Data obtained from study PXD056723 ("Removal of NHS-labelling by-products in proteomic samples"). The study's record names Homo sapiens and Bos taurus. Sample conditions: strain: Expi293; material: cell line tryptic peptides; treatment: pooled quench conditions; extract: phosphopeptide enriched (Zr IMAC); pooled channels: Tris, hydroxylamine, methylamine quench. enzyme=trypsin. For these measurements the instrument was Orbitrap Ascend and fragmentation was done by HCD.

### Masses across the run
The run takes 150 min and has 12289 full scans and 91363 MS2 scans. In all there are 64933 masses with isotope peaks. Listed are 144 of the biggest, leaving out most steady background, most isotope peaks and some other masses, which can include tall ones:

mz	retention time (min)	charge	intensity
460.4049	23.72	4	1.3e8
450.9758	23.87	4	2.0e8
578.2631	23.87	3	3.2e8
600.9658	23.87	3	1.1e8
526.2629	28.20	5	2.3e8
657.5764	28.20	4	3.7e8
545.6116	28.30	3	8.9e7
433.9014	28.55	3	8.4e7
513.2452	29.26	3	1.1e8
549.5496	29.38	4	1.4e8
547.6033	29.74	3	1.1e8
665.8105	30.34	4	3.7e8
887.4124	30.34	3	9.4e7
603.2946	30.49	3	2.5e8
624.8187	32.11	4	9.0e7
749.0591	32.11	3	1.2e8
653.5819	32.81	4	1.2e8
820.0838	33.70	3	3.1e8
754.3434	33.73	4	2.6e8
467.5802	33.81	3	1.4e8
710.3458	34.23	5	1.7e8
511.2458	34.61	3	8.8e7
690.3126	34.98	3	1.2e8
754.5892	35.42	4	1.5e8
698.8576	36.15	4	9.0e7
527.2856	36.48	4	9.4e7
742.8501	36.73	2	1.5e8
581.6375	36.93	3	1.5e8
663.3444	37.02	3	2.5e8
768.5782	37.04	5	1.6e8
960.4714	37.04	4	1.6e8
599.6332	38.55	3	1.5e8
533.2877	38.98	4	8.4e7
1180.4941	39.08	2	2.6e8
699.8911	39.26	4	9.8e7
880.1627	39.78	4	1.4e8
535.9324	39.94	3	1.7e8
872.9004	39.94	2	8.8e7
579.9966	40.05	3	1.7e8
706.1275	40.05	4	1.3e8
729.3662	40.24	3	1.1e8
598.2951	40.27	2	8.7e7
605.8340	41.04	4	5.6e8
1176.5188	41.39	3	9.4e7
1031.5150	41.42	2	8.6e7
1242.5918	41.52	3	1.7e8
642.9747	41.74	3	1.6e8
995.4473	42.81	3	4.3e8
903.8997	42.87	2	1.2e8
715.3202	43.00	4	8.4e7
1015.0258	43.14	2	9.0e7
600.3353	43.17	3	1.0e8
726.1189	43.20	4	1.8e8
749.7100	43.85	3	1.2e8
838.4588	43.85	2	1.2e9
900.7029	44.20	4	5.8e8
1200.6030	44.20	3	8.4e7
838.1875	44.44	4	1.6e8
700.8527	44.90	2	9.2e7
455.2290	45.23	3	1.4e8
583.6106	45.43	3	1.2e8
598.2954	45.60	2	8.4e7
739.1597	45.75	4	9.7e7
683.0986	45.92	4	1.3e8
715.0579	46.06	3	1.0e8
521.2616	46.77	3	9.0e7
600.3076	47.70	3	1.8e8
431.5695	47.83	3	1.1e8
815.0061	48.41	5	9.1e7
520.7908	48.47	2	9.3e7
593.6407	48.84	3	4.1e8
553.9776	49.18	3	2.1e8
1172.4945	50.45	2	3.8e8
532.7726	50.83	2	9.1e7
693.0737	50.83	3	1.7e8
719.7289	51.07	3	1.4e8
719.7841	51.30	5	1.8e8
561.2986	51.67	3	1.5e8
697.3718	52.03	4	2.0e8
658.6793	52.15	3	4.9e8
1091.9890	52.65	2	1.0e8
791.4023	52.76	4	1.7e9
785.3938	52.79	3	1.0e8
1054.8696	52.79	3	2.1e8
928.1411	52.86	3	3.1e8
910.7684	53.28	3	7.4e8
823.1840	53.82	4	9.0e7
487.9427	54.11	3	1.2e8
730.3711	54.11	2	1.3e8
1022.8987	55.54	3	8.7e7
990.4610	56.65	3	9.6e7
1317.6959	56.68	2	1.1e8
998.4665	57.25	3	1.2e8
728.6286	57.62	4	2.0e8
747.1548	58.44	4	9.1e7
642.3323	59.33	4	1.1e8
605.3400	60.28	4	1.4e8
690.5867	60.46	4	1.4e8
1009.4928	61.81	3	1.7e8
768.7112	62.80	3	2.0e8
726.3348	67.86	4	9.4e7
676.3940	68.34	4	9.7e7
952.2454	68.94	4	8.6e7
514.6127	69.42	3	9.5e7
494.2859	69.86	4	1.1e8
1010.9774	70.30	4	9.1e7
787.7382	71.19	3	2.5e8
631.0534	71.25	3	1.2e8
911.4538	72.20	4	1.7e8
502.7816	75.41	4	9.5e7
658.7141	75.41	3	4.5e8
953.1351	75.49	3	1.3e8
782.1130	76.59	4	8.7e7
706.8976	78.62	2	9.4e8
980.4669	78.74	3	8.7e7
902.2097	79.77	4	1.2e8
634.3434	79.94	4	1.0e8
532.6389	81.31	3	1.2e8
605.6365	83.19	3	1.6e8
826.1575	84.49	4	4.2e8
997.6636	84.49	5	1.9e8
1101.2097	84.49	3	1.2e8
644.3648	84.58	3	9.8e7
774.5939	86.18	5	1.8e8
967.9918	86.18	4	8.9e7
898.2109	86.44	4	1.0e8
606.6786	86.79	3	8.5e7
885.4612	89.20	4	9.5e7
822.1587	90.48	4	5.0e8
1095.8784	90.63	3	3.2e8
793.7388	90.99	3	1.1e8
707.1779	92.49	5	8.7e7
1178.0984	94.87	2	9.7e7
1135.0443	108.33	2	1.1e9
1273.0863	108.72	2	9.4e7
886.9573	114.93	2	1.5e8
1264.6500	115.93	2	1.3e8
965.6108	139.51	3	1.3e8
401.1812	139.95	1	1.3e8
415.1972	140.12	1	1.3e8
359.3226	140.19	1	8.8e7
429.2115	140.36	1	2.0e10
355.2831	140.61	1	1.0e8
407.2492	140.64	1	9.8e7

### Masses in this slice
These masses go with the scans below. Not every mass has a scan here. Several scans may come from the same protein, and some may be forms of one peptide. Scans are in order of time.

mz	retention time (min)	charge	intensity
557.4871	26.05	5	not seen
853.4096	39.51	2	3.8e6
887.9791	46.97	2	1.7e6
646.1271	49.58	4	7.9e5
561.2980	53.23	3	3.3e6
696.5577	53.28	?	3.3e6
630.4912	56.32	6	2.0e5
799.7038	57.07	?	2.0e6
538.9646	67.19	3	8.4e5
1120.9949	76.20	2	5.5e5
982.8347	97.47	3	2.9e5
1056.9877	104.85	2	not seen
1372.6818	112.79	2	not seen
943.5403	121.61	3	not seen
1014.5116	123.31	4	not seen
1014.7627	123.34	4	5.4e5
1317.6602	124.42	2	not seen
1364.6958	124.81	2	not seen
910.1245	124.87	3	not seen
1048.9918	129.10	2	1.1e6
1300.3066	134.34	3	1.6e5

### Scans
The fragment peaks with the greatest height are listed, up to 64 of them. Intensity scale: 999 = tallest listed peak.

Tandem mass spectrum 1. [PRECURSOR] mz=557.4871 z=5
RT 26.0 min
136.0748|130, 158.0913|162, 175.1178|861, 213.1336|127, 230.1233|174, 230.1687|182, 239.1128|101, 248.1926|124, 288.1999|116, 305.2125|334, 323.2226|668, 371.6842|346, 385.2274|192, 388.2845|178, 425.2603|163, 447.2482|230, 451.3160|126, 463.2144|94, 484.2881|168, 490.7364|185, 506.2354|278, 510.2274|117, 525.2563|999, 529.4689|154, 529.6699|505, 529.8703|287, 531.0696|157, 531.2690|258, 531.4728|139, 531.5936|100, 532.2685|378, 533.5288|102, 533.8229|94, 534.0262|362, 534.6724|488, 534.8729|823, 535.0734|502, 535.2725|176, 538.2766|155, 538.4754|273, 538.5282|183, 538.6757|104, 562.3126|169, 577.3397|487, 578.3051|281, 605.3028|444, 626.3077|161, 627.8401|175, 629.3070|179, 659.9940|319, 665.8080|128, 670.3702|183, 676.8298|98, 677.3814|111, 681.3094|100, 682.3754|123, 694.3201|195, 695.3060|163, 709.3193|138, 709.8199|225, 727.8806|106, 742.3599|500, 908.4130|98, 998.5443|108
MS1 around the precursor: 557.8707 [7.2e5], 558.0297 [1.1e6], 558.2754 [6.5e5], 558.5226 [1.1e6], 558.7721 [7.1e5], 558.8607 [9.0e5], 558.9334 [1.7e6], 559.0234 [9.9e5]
Ranking: no reliable match

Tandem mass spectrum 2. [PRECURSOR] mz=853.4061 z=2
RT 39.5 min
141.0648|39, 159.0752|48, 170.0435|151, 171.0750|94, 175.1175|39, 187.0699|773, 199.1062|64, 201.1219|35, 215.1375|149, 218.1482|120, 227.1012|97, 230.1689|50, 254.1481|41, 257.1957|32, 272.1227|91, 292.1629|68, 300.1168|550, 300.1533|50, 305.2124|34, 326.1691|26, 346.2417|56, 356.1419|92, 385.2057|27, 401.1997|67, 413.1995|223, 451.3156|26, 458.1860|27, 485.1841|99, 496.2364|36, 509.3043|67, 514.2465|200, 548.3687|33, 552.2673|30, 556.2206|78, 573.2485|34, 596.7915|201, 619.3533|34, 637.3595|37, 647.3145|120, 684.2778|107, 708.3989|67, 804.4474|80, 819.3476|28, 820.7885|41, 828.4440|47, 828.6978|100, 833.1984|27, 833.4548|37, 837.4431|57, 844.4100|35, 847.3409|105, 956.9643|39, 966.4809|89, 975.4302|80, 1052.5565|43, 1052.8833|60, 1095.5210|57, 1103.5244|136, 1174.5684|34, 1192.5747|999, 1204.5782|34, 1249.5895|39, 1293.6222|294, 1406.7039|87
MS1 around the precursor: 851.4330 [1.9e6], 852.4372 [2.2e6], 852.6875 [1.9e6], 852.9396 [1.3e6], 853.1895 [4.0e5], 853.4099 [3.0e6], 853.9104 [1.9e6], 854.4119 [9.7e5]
Ranking:
* (ac)-QETLREAGS(ph)IPGLGR (confidence 80%)
Source protein: Steroidogenic factor 1 (NR5A2, A0AAA9TSN0, Bos taurus), if the peptide is right
Peak assignments:
- 171.08: b1
- 175.12: y1
- 272.12: a2
- 300.12: b2
- 496.24: b4-H2O
- 514.25: b4
- 596.79: y11^2+
- 844.41: p-H2O^2+
- 1174.57: y11-H2O
- 1192.57: y11
- 1406.70: y13

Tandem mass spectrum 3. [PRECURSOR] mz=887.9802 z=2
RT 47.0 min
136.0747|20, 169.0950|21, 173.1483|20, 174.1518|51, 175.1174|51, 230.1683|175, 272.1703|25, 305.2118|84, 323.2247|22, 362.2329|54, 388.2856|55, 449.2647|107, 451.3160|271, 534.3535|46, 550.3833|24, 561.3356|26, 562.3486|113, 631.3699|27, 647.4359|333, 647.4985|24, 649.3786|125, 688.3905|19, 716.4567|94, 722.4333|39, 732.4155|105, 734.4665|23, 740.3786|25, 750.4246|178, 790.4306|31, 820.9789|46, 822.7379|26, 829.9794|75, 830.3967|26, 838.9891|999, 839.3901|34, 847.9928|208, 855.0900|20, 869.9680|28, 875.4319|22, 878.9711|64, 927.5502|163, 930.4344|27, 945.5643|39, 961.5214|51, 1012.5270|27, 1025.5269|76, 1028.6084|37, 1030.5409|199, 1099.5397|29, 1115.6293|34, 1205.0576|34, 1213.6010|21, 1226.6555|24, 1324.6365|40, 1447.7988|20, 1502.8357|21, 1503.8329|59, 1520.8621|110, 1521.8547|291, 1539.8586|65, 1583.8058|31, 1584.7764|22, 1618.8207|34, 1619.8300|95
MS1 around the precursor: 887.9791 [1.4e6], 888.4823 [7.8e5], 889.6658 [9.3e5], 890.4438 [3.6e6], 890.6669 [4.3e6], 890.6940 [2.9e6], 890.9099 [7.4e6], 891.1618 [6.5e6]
Ranking:
* (tmtpro)-GSISTPNS(ph)PVK(tmtpro) (confidence 99%)
Source protein: Tetratricopeptide repeat protein 28 (TTC28, Q96AY4)
Peak assignments:
- 305.21: cleaved tag
- 362.23: b1
- 449.26: b2
- 451.32: y1
- 534.35: a3
- 550.38: y2
- 562.35: b3
- 631.37: b4-H2O
- 647.44: y3
- 649.38: b4
- 716.46: y4-H3PO4
- 722.43: a5
- 732.42: b5-H2O
- 750.42: b5
- 838.99: p-H3PO4^2+
- 878.97: p-H2O^2+
- 927.55: y6-H3PO4
- 961.52: b7
- 1025.53: y6
- 1030.54: b8-H3PO4
- 1115.63: y8-H3PO4
- 1213.60: y8
- 1226.66: b10-H3PO4
- 1324.64: b10

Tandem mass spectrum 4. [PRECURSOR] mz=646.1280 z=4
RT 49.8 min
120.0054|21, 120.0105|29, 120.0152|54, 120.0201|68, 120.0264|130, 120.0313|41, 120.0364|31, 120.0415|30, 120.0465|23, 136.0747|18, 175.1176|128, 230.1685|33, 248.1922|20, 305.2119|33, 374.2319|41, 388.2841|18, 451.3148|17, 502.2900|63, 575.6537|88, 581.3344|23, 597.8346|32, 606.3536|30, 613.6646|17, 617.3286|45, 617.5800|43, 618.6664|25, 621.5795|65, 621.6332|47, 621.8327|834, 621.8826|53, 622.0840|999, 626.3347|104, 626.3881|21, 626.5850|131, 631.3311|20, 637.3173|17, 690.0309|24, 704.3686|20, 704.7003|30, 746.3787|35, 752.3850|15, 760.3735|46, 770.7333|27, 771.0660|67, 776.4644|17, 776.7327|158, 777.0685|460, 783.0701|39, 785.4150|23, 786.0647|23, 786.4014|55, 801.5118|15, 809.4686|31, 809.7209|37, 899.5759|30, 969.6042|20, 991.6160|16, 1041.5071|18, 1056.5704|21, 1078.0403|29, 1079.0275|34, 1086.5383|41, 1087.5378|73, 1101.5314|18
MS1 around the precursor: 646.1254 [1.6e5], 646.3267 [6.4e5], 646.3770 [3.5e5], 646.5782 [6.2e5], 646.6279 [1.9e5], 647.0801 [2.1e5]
Ranking:
* (tmtpro)-S(ph)QPSPVTVK(tmtpro)PK(tmtpro)PPAR (confidence 75%)
* (tmtpro)-SQPS(ph)PVTVK(tmtpro)PK(tmtpro)PPAR (confidence 15%)
The doubt is over which residue is modified.
Source protein: Tetratricopeptide repeat protein 28 (TTC28, Q96AY4)
Peak assignments under the best match:
- 175.12: y1
- 305.21: cleaved tag
- 502.29: b2-H3PO4
- 621.63: p-H3PO4^4+
- 621.88: p-H3PO4^4+ M+1
- 801.51: y9^2+
- 899.58: y11^2+
- 969.60: y6
- 991.62: y13^2+

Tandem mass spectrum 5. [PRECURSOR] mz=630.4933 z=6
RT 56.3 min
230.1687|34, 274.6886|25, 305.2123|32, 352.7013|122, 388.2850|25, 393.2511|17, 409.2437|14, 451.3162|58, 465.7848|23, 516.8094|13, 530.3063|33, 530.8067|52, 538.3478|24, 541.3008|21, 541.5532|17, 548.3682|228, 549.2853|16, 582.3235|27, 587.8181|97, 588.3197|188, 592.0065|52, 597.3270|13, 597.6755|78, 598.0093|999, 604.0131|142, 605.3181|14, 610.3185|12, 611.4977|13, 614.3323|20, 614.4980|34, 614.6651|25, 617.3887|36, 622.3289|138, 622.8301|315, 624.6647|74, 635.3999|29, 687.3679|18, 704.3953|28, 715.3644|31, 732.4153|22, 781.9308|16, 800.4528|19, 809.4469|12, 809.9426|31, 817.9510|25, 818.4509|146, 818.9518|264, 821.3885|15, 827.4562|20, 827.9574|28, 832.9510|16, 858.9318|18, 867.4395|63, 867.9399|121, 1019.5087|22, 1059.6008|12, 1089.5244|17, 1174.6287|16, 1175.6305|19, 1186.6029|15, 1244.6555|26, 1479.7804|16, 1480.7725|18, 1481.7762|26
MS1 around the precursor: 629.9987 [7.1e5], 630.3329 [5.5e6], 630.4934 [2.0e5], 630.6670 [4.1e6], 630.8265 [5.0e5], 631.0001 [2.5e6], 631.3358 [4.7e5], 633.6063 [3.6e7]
Ranking: unknown

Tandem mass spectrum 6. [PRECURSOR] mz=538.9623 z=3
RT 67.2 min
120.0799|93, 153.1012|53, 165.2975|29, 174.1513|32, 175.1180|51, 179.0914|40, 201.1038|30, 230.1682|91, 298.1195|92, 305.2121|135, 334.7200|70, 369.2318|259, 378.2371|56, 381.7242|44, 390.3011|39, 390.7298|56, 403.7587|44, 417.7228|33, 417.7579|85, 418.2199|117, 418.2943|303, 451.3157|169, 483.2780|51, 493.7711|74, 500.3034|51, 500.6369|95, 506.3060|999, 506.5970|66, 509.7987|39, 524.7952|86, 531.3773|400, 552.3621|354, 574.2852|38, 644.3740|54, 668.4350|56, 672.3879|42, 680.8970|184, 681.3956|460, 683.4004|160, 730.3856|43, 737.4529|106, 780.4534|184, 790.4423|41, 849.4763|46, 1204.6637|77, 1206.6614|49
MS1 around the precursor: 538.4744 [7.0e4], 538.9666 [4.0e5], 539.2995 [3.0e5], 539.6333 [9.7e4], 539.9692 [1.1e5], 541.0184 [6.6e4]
Ranking:
* (tmtpro)-LLHS(ph)PMTK(tmtpro) (confidence 99%)
Source protein: Guanine nucleotide-binding protein-like 3-like protein (GNL3L, Q9NVN8)
Peak assignments:
- 305.21: cleaved tag
- 334.72: b3^2+
- 369.23: b4-H3PO4^2+
- 381.72: y4-H2O^2+
- 390.30: a1
- 390.73: y4^2+
- 417.76: b5-H3PO4^2+
- 418.22: b4^2+
- 418.29: b1
- 451.32: y1
- 483.28: b6-H3PO4^2+
- 493.77: y6-H3PO4^2+
- 506.31: p-H3PO4^3+
- 531.38: b2
- 552.36: y2
- 668.44: b3
- 683.40: y3
- 737.45: b4-H3PO4
- 780.45: y4
- 849.48: y5-H3PO4

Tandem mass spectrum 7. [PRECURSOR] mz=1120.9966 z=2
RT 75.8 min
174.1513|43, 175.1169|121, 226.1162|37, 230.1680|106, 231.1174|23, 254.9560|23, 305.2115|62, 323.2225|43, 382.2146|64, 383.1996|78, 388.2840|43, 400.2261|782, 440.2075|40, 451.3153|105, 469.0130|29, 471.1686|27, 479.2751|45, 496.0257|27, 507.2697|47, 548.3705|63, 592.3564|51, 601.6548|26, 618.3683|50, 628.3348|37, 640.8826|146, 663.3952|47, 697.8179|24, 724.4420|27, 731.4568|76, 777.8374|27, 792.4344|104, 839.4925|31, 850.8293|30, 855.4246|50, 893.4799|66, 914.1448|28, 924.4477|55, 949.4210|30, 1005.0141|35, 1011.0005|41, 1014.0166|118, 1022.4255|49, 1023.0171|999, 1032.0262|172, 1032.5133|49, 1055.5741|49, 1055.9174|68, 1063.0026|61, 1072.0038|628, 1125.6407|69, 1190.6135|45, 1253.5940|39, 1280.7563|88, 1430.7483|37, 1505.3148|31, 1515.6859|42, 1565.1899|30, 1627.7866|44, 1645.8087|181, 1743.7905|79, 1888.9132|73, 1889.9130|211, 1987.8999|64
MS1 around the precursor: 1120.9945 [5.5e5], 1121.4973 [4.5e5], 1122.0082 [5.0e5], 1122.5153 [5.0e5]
Ranking:
* (tmtpro)-SSLAETLDS(ph)TGS(ph)LDPQR (confidence 80%)
* (tmtpro)-SSLAETLDS(ph)T(ph)GSLDPQR (confidence 15%)
The doubt is over which residue is modified.
Source protein: Solute carrier family 23 member 2 (SLC23A2, Q9UGH3)
Peak assignments under the best match:
- 175.12: y1
- 305.21: cleaved tag
- 382.21: y3-H2O
- 383.20: y3-NH3
- 400.23: y3
- 479.28: b2
- 592.36: b3
- 628.33: y5
- 663.40: b4
- 792.43: b5
- 855.42: y8-H3PO4
- 893.48: b6
- 1022.43: y9-H3PO4
- 1072.00: p-H3PO4^2+
- 1190.61: b9-H3PO4
- 1515.69: b12-H3PO4
- 1743.79: b14-H3PO4

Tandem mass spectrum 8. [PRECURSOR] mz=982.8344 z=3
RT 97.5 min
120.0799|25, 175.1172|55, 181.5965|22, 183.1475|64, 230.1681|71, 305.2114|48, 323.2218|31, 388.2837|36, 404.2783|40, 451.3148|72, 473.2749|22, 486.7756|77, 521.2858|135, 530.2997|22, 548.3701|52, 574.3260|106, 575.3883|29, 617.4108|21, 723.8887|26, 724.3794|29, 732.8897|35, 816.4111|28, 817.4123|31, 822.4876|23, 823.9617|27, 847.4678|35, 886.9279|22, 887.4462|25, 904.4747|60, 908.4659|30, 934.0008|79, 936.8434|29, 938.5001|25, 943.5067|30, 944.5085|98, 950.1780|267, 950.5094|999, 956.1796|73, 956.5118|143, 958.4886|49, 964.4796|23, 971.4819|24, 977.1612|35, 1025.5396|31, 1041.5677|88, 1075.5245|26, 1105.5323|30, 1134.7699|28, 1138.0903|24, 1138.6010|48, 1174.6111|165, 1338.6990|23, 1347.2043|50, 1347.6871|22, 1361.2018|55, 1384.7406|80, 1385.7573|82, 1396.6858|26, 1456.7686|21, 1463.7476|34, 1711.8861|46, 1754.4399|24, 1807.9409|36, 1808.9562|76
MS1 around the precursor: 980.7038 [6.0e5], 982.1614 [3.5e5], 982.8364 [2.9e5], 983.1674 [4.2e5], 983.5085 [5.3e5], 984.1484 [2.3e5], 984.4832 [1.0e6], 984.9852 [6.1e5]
Ranking:
* (tmtpro)-RREPES(ph)PPASAPIPLFGADTIGQR (confidence 90%)
Source protein: Tetratricopeptide repeat protein 28 (TTC28, Q96AY4)
Peak assignments:
- 120.08: immonium F
- 175.12: y1
- 305.21: cleaved tag
- 473.27: y4
- 486.78: b5^2+
- 521.29: b6-H3PO4^2+
- 574.33: y5
- 617.41: b2
- 732.89: b11-H3PO4^2+
- 817.41: y8
- 904.47: y18^2+
- 950.18: p-H3PO4^3+
- 964.48: y9
- 977.16: p-NH3^3+
- 1041.57: b6-H3PO4
- 1138.09: b19-H3PO4^2+
- 1138.60: b7-H3PO4
- 1174.61: y11
- 1384.74: y13
- 1807.94: y18
- 1808.96: y18 M+1

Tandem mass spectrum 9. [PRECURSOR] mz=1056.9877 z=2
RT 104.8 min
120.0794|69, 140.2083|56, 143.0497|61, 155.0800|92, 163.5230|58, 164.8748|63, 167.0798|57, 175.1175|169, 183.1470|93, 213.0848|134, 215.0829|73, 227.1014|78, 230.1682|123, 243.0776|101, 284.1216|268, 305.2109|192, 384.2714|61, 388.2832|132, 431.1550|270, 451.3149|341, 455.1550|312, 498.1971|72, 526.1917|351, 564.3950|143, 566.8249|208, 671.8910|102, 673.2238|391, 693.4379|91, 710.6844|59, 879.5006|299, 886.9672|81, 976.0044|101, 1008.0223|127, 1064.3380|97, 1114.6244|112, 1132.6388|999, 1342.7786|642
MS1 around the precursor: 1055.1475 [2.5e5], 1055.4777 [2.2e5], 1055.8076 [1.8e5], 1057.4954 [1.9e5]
Ranking:
* (ac)-S(ph)MPDAM(ox)PLPGVGEELK(tmtpro) (confidence 99%)
Source protein: S-adenosylhomocysteine hydrolase-like protein 1 (AHCYL1, O43865)
Peak assignments:
- 155.08: internal PG
- 213.08: internal PD
- 243.08: b2-H3PO4
- 284.12: internal PDA
- 305.21: cleaved tag
- 431.16: internal PDAM(ox)
- 451.31: y1
- 455.16: b4-H3PO4
- 526.19: b5-H3PO4
- 564.40: y2
- 566.82: y8^2+
- 671.89: y10^2+
- 673.22: b6-H3PO4
- 693.44: y3
- 879.50: y5
- 886.97: y14^2+
- 1114.62: y8-H2O
- 1132.64: y8
- 1342.78: y10

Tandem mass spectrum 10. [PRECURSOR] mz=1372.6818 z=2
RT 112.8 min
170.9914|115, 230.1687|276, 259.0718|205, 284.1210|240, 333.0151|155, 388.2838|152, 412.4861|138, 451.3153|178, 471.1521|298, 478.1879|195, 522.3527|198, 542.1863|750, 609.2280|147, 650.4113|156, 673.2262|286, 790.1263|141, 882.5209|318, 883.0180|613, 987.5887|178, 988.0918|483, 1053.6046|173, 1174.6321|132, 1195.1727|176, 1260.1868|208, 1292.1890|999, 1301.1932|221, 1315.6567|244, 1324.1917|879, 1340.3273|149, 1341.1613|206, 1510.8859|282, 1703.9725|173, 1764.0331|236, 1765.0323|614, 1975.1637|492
Relative to scan 9, the neutral mass is about 631.39 Da heavier. The peaks in common include scan 9's y1. Moved by the same mass, divided by the ion's charge: that scan's y5 to 1510.89 (y8 here), y8 to 1764.03 (y11 here), y8^2+ to 882.52 (y11^2+ here), y10^2+ to 987.59 (y13^2+ here).
Ranking:
* (ac)-S(ph)M(ox)PDAMPLPGVGEELK(tmtpro)QAK(tmtpro) (confidence 99%)
Source protein: S-adenosylhomocysteine hydrolase-like protein 1 (AHCYL1, O43865)
Peak assignments:
- 259.07: b2-H3PO4
- 284.12: internal PDA
- 451.32: y1
- 471.15: b4-H3PO4
- 522.35: y2
- 542.19: b5-H3PO4
- 650.41: y3
- 673.23: b6-H3PO4
- 882.52: y11^2+
- 883.02: y11^2+ M+1
- 987.59: y13^2+
- 1510.89: y8
- 1764.03: y11

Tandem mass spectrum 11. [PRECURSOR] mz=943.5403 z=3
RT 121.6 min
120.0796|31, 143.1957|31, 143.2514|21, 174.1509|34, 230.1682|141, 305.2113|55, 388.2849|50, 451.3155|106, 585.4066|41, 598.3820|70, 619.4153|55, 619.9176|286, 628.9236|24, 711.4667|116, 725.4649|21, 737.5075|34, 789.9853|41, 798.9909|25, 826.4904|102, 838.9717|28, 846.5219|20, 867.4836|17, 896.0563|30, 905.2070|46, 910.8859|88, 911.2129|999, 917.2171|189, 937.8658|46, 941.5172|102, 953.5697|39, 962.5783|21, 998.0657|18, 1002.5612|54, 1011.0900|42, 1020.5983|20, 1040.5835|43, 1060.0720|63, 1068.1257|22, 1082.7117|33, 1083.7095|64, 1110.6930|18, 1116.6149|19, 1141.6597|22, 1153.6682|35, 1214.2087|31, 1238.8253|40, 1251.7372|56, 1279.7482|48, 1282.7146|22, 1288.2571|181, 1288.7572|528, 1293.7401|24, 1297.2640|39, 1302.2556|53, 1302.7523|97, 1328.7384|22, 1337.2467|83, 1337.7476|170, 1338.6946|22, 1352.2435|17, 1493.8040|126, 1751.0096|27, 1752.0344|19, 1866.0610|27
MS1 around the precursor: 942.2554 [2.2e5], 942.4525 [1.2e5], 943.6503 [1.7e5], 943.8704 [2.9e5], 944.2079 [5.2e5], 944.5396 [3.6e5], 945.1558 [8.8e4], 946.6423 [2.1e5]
Ranking:
* (tmtpro)-DGK(tmtpro)ELEGT(ph)AK(tmtpro)LEIK(tmtpro) selected as M+1 (confidence 99%)
Source protein: Titin (TTN, Q8WZ42)
Peak assignments:
- 305.21: cleaved tag
- 451.32: y1
- 619.92: y5^2+
- 725.46: y8-H3PO4^2+
- 789.99: y9-H3PO4^2+
- 838.97: y9^2+
- 846.52: y10-H3PO4^2+
- 1020.60: b4-H2O
- 1238.83: y5
- 1337.75: b7

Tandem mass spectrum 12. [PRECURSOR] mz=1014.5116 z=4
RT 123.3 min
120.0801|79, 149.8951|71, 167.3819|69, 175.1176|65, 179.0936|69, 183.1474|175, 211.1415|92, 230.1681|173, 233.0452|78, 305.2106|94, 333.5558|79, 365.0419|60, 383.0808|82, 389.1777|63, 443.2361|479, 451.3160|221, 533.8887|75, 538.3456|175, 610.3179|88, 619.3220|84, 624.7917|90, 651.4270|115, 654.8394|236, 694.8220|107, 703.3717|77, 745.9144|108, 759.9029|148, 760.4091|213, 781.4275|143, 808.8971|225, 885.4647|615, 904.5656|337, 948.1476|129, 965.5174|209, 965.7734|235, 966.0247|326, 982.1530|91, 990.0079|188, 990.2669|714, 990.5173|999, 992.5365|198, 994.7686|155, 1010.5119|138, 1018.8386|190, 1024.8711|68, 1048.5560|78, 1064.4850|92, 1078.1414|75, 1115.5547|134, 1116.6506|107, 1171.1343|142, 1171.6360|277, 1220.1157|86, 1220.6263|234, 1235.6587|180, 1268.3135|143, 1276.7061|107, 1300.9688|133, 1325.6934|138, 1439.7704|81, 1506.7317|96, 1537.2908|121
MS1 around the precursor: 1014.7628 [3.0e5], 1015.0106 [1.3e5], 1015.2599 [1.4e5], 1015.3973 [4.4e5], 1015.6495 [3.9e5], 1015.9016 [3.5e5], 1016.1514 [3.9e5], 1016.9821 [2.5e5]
Ranking:
* (tmtpro)-REPES(ph)PPASAPIPLFGADTIGQRS(ph)PDGPVLSK(tmtpro) (confidence 80%)
* (tmtpro)-REPES(ph)PPASAPIPLFGADT(ph)IGQRSPDGPVLSK(tmtpro) (confidence 10%)
The doubt is over which residue is modified.
Source protein: Tetratricopeptide repeat protein 28 (TTC28, Q96AY4)
Peak assignments under the best match:
- 120.08: immonium F
- 305.21: cleaved tag
- 443.24: b5-H3PO4^2+
- 451.32: y1
- 538.35: y2
- 619.32: b9-H3PO4^2+
- 624.79: b8^2+
- 651.43: y3
- 654.84: b10-H3PO4^2+
- 694.82: b10-H2O^2+
- 703.37: b11-H3PO4^2+
- 759.90: b12-H3PO4^2+
- 760.41: b12-H3PO4^2+ M+1
- 808.90: b12^2+
- 885.46: b5-H3PO4
- 904.57: y6
- 990.01: p-H3PO4^4+
- 990.27: p-H3PO4^4+ M+1
- 990.52: p-H3PO4^4+ M+2
- 992.54: y26^3+
- 1024.87: y27^3+
- 1116.65: y8
- 1171.13: y20-H3PO4^2+
- 1171.64: y20-H3PO4^2+ M+1
- 1220.12: y20^2+
- 1220.63: y20^2+ M+1
- 1439.77: y10

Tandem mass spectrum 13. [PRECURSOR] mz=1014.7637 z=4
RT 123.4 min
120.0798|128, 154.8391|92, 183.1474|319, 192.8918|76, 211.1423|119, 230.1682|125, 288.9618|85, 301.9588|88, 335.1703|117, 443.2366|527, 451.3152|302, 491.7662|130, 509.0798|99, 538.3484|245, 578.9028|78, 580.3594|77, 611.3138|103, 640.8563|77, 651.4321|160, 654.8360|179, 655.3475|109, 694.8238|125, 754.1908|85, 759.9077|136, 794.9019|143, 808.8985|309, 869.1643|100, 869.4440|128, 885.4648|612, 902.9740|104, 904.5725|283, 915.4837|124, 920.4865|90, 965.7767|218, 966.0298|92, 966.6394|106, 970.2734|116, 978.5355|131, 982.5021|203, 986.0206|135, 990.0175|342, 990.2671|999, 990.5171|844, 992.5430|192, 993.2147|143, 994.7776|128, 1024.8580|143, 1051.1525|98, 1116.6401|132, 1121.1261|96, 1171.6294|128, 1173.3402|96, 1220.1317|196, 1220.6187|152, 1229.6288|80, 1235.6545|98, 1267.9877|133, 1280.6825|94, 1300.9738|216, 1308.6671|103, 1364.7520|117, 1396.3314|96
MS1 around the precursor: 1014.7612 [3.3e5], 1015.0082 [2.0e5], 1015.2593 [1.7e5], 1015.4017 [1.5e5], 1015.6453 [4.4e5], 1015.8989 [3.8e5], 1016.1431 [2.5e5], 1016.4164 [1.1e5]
Ranking:
* (tmtpro)-REPES(ph)PPASAPIPLFGADTIGQRS(ph)PDGPVLSK(tmtpro) selected as M+1 (confidence 55%)
* (tmtpro)-REPES(ph)PPASAPIPLFGADT(ph)IGQRSPDGPVLSK(tmtpro) selected as M+1 (confidence 20%)
* (tmtpro)-REPES(ph)PPASAPIPLFGADTIGQ(deam)RS(ph)PDGPVLSK(tmtpro) (confidence 15%)
Source protein: Tetratricopeptide repeat protein 28 (TTC28, Q96AY4)
Peak assignments under the best match:
- 120.08: immonium F
- 183.15: internal PI-CO
- 211.14: internal PI
- 443.24: b5-H3PO4^2+
- 451.32: y1
- 491.77: b6-H3PO4^2+
- 538.35: y2
- 651.43: y3
- 654.84: b10-H3PO4^2+
- 694.82: b10-H2O^2+
- 759.91: b12-H3PO4^2+
- 808.90: b12^2+
- 869.44: y13^2+
- 885.46: b5-H3PO4
- 904.57: y6
- 982.50: b6-H3PO4
- 990.02: p-H3PO4^4+
- 990.27: p-H3PO4^4+ M+1
- 990.52: p-H3PO4^4+ M+2
- 992.54: y26^3+
- 1024.86: y27^3+
- 1051.15: b26^3+
- 1116.64: y8
- 1171.63: y19^2+
- 1220.13: y20^2+
- 1308.67: b22^2+

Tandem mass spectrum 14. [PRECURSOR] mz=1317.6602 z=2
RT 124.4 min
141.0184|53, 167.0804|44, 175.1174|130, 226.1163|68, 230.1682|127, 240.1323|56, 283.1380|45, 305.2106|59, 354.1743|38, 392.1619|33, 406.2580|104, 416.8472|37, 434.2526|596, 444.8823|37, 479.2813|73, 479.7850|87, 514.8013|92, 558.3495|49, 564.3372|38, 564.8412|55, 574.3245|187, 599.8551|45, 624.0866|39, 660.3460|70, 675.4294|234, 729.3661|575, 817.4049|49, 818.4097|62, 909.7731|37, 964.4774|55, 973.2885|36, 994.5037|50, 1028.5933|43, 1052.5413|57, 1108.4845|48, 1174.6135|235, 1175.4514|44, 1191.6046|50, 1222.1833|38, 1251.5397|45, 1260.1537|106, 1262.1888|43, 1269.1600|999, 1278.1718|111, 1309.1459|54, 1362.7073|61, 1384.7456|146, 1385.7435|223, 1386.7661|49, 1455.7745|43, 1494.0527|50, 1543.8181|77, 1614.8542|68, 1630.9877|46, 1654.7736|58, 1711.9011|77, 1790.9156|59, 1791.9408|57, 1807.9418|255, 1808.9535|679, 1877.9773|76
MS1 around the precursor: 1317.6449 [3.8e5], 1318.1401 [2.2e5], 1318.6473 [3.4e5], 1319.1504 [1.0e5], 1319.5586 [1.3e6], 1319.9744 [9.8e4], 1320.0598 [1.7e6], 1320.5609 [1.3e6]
Against scan 8, this peptide measures about 312.18 Da lighter. Shared peaks include that scan's y1, y5, y8, y9, y11, y13 and y18.
Ranking:
* (tmtpro)-EPES(ph)PPASAPIPLFGADTIGQR (confidence 99%)
Source protein: Tetratricopeptide repeat protein 28 (TTC28, Q96AY4)
Peak assignments:
- 175.12: y1
- 305.21: cleaved tag
- 406.26: a1
- 434.25: b1
- 574.32: y5
- 660.35: b3
- 729.37: b4-H3PO4
- 817.40: y8
- 964.48: y9
- 994.50: b7-H3PO4
- 1174.61: y11
- 1309.15: p-NH3^2+
- 1362.71: b11-H3PO4
- 1384.75: y13
- 1385.74: y13 M+1
- 1455.77: y14
- 1790.92: y18-NH3
- 1807.94: y18

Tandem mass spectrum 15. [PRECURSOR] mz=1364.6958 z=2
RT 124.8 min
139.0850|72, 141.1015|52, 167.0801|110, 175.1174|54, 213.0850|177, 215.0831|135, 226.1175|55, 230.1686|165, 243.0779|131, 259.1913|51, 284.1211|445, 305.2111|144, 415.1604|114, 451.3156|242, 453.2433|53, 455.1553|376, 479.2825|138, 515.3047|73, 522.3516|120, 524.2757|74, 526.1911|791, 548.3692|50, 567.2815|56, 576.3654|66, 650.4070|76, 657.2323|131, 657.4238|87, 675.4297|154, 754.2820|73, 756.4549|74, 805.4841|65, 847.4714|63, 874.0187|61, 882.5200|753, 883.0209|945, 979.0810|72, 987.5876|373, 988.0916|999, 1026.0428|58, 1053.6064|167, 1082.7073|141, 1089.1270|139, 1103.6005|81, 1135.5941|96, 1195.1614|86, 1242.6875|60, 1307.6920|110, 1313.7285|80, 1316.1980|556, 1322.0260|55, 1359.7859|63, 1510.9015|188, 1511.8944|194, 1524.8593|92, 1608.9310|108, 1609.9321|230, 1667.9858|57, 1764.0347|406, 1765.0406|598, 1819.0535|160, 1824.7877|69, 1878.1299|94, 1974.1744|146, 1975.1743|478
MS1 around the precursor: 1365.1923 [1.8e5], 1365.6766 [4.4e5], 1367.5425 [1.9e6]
Relative to scan 10, the neutral mass is about 15.97 Da lighter. The peaks in common include scan 10's y1, y2, y3, y8, y11, y11^2+ and y13^2+.
Ranking:
* (ac)-S(ph)MPDAMPLPGVGEELK(tmtpro)QAK(tmtpro) (confidence 99%)
Source protein: S-adenosylhomocysteine hydrolase-like protein 1 (AHCYL1, O43865)
Peak assignments:
- 243.08: b2-H3PO4
- 284.12: internal PDA
- 305.21: cleaved tag
- 415.16: internal MPDA
- 451.32: y1
- 455.16: b4-H3PO4
- 522.35: y2
- 526.19: b5-H3PO4
- 650.41: y3
- 657.23: b6-H3PO4
- 657.42: internal ELK(tmtpro)-H2O
- 675.43: internal ELK(tmtpro)
- 754.28: b7-H3PO4
- 805.48: y9^2+
- 882.52: y11^2+
- 883.02: y11^2+ M+1
- 979.08: y13-NH3^2+
- 987.59: y13^2+
- 1082.71: y4
- 1510.90: y8
- 1511.89: y8 M+1
- 1764.03: y11
- 1765.04: y11 M+1
- 1974.17: y13

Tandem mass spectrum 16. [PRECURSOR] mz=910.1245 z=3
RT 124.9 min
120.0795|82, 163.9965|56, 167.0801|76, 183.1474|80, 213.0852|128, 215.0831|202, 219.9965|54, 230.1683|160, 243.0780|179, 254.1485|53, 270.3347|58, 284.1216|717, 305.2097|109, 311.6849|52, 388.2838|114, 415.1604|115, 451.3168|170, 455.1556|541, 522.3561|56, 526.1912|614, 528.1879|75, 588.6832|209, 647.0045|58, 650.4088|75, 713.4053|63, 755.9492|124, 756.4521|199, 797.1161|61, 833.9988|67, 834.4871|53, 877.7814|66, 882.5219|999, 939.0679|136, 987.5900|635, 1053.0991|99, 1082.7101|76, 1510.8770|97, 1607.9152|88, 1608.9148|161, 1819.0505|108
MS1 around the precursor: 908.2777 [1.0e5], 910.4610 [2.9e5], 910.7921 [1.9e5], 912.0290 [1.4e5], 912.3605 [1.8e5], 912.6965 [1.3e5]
Same neutral mass as scan 15, in a different charge state and at about the same time. Recurring here: that scan's y1, y2, y3, y4, y8, y11^2+ and y13^2+.
Ranking:
* (ac)-S(ph)MPDAMPLPGVGEELK(tmtpro)QAK(tmtpro) (confidence 99%)
Source protein: S-adenosylhomocysteine hydrolase-like protein 1 (AHCYL1, O43865)
Peak assignments:
- 213.09: internal PD
- 243.08: b2-H3PO4
- 254.15: internal PGV
- 284.12: internal PDA
- 305.21: cleaved tag
- 415.16: internal MPDA
- 451.32: y1
- 455.16: b4-H3PO4
- 522.36: y2
- 526.19: b5-H3PO4
- 650.41: y3
- 755.95: y8^2+
- 756.45: y8^2+ M+1
- 834.00: y10^2+
- 882.52: y11^2+
- 939.07: y12^2+
- 987.59: y13^2+
- 1053.10: y14^2+
- 1082.71: y4
- 1510.88: y8

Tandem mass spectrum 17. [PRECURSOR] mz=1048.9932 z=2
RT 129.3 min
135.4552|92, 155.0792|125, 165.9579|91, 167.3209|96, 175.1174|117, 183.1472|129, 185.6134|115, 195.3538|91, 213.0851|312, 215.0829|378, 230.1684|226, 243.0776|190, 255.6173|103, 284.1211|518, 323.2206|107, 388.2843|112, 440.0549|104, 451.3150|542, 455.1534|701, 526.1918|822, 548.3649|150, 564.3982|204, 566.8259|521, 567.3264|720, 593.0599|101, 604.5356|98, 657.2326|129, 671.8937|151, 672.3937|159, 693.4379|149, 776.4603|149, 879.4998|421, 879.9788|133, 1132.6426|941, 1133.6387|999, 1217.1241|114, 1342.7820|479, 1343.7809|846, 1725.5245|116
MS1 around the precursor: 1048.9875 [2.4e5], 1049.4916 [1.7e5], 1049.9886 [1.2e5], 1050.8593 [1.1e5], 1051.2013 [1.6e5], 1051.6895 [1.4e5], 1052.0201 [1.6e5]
Compared with scan 9, the neutral mass is about 15.99 Da lighter. Shared peaks include that scan's y1, y2, y3, y5, y8, y8^2+, y10 and y10^2+.
Ranking:
* (ac)-S(ph)MPDAMPLPGVGEELK(tmtpro) (confidence 99%)
Source protein: S-adenosylhomocysteine hydrolase-like protein 1 (AHCYL1, O43865)
Peak assignments:
- 155.08: internal PG
- 213.09: internal PD
- 243.08: b2-H3PO4
- 284.12: internal PDA
- 451.32: y1
- 455.15: b4-H3PO4
- 526.19: b5-H3PO4
- 564.40: y2
- 566.83: y8^2+
- 567.33: y8^2+ M+1
- 657.23: b6-H3PO4
- 671.89: y10^2+
- 672.39: y10^2+ M+1
- 693.44: y3
- 879.50: y5
- 1132.64: y8
- 1133.64: y8 M+1
- 1342.78: y10

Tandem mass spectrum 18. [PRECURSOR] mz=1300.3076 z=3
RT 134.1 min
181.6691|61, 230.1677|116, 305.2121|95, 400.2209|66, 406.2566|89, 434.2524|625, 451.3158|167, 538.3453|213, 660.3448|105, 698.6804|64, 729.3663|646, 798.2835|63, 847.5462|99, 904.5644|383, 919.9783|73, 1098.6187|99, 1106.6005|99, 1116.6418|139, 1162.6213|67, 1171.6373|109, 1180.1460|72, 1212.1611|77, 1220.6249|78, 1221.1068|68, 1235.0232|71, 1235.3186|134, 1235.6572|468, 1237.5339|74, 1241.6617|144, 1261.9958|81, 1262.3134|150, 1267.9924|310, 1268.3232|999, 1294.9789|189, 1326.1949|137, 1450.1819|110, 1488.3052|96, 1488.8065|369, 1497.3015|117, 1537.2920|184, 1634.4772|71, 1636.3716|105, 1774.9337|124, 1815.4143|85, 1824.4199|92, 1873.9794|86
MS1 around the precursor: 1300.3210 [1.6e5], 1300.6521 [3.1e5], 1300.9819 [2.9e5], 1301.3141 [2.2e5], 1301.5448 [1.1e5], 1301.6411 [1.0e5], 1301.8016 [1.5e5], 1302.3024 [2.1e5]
Ranking:
* (tmtpro)-EPES(ph)PPASAPIPLFGADTIGQRS(ph)PDGPVLSK(tmtpro) (confidence 75%)
* (tmtpro)-EPES(ph)PPAS(ph)APIPLFGADTIGQRSPDGPVLSK(tmtpro) (confidence 5%)
The doubt is over which residue is modified.
Source protein: Tetratricopeptide repeat protein 28 (TTC28, Q96AY4)
Peak assignments under the best match:
- 305.21: cleaved tag
- 406.26: a1
- 434.25: b1
- 451.32: y1
- 538.35: y2
- 660.34: b3
- 729.37: b4-H3PO4
- 847.55: y5
- 904.56: y6
- 919.98: y14^2+
- 1116.64: y8

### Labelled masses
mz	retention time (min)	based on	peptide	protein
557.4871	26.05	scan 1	not assigned	-
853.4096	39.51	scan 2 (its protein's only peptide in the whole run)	(ac)-QETLREAGS(ph)IPGLGR (uncertain)	NR5A2, if the peptide is right (rests on one peptide)
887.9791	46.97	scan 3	(tmtpro)-GSISTPNS(ph)PVK(tmtpro)	TTC28
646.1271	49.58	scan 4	(tmtpro)-S(ph)QPSPVTVK(tmtpro)PK(tmtpro)PPAR (site uncertain)	TTC28
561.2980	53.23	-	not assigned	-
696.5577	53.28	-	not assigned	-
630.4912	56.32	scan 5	not assigned	-
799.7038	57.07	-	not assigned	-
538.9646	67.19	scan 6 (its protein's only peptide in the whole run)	(tmtpro)-LLHS(ph)PMTK(tmtpro)	GNL3L (rests on one peptide)
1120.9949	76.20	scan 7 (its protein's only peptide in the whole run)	(tmtpro)-SSLAETLDS(ph)TGS(ph)LDPQR (site uncertain)	SLC23A2 (rests on one peptide)
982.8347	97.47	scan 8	(tmtpro)-RREPES(ph)PPASAPIPLFGADTIGQR	TTC28
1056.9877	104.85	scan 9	(ac)-S(ph)MPDAM(ox)PLPGVGEELK(tmtpro)	AHCYL1
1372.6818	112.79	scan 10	(ac)-S(ph)M(ox)PDAMPLPGVGEELK(tmtpro)QAK(tmtpro)	AHCYL1
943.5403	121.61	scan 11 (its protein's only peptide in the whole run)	(tmtpro)-DGK(tmtpro)ELEGT(ph)AK(tmtpro)LEIK(tmtpro) selected as M+1	TTN (rests on one peptide)
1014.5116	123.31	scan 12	(tmtpro)-REPES(ph)PPASAPIPLFGADTIGQRS(ph)PDGPVLSK(tmtpro) (site uncertain)	TTC28
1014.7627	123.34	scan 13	(tmtpro)-REPES(ph)PPASAPIPLFGADTIGQRS(ph)PDGPVLSK(tmtpro) selected as M+1 (modification uncertain)	TTC28
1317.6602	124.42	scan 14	(tmtpro)-EPES(ph)PPASAPIPLFGADTIGQR	TTC28
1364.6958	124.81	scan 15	(ac)-S(ph)MPDAMPLPGVGEELK(tmtpro)QAK(tmtpro)	AHCYL1
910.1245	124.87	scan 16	(ac)-S(ph)MPDAMPLPGVGEELK(tmtpro)QAK(tmtpro)	AHCYL1
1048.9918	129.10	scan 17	(ac)-S(ph)MPDAMPLPGVGEELK(tmtpro)	AHCYL1
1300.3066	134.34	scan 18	(tmtpro)-EPES(ph)PPASAPIPLFGADTIGQRS(ph)PDGPVLSK(tmtpro) (site uncertain)	TTC28

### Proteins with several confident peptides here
- Scans 3, 4, 8, 12, 13, 14 and 18: 6 peptides of Tetratricopeptide repeat protein 28 (TTC28, Q96AY4). These scans cover residues 23-55, 2101-2111 and 2224-2238 of its 2481 residues.
- Scans 9, 10, 15, 16 and 17: 2 peptides of S-adenosylhomocysteine hydrolase-like protein 1 (AHCYL1, O43865). These scans cover residues 2-20 of its 530 residues.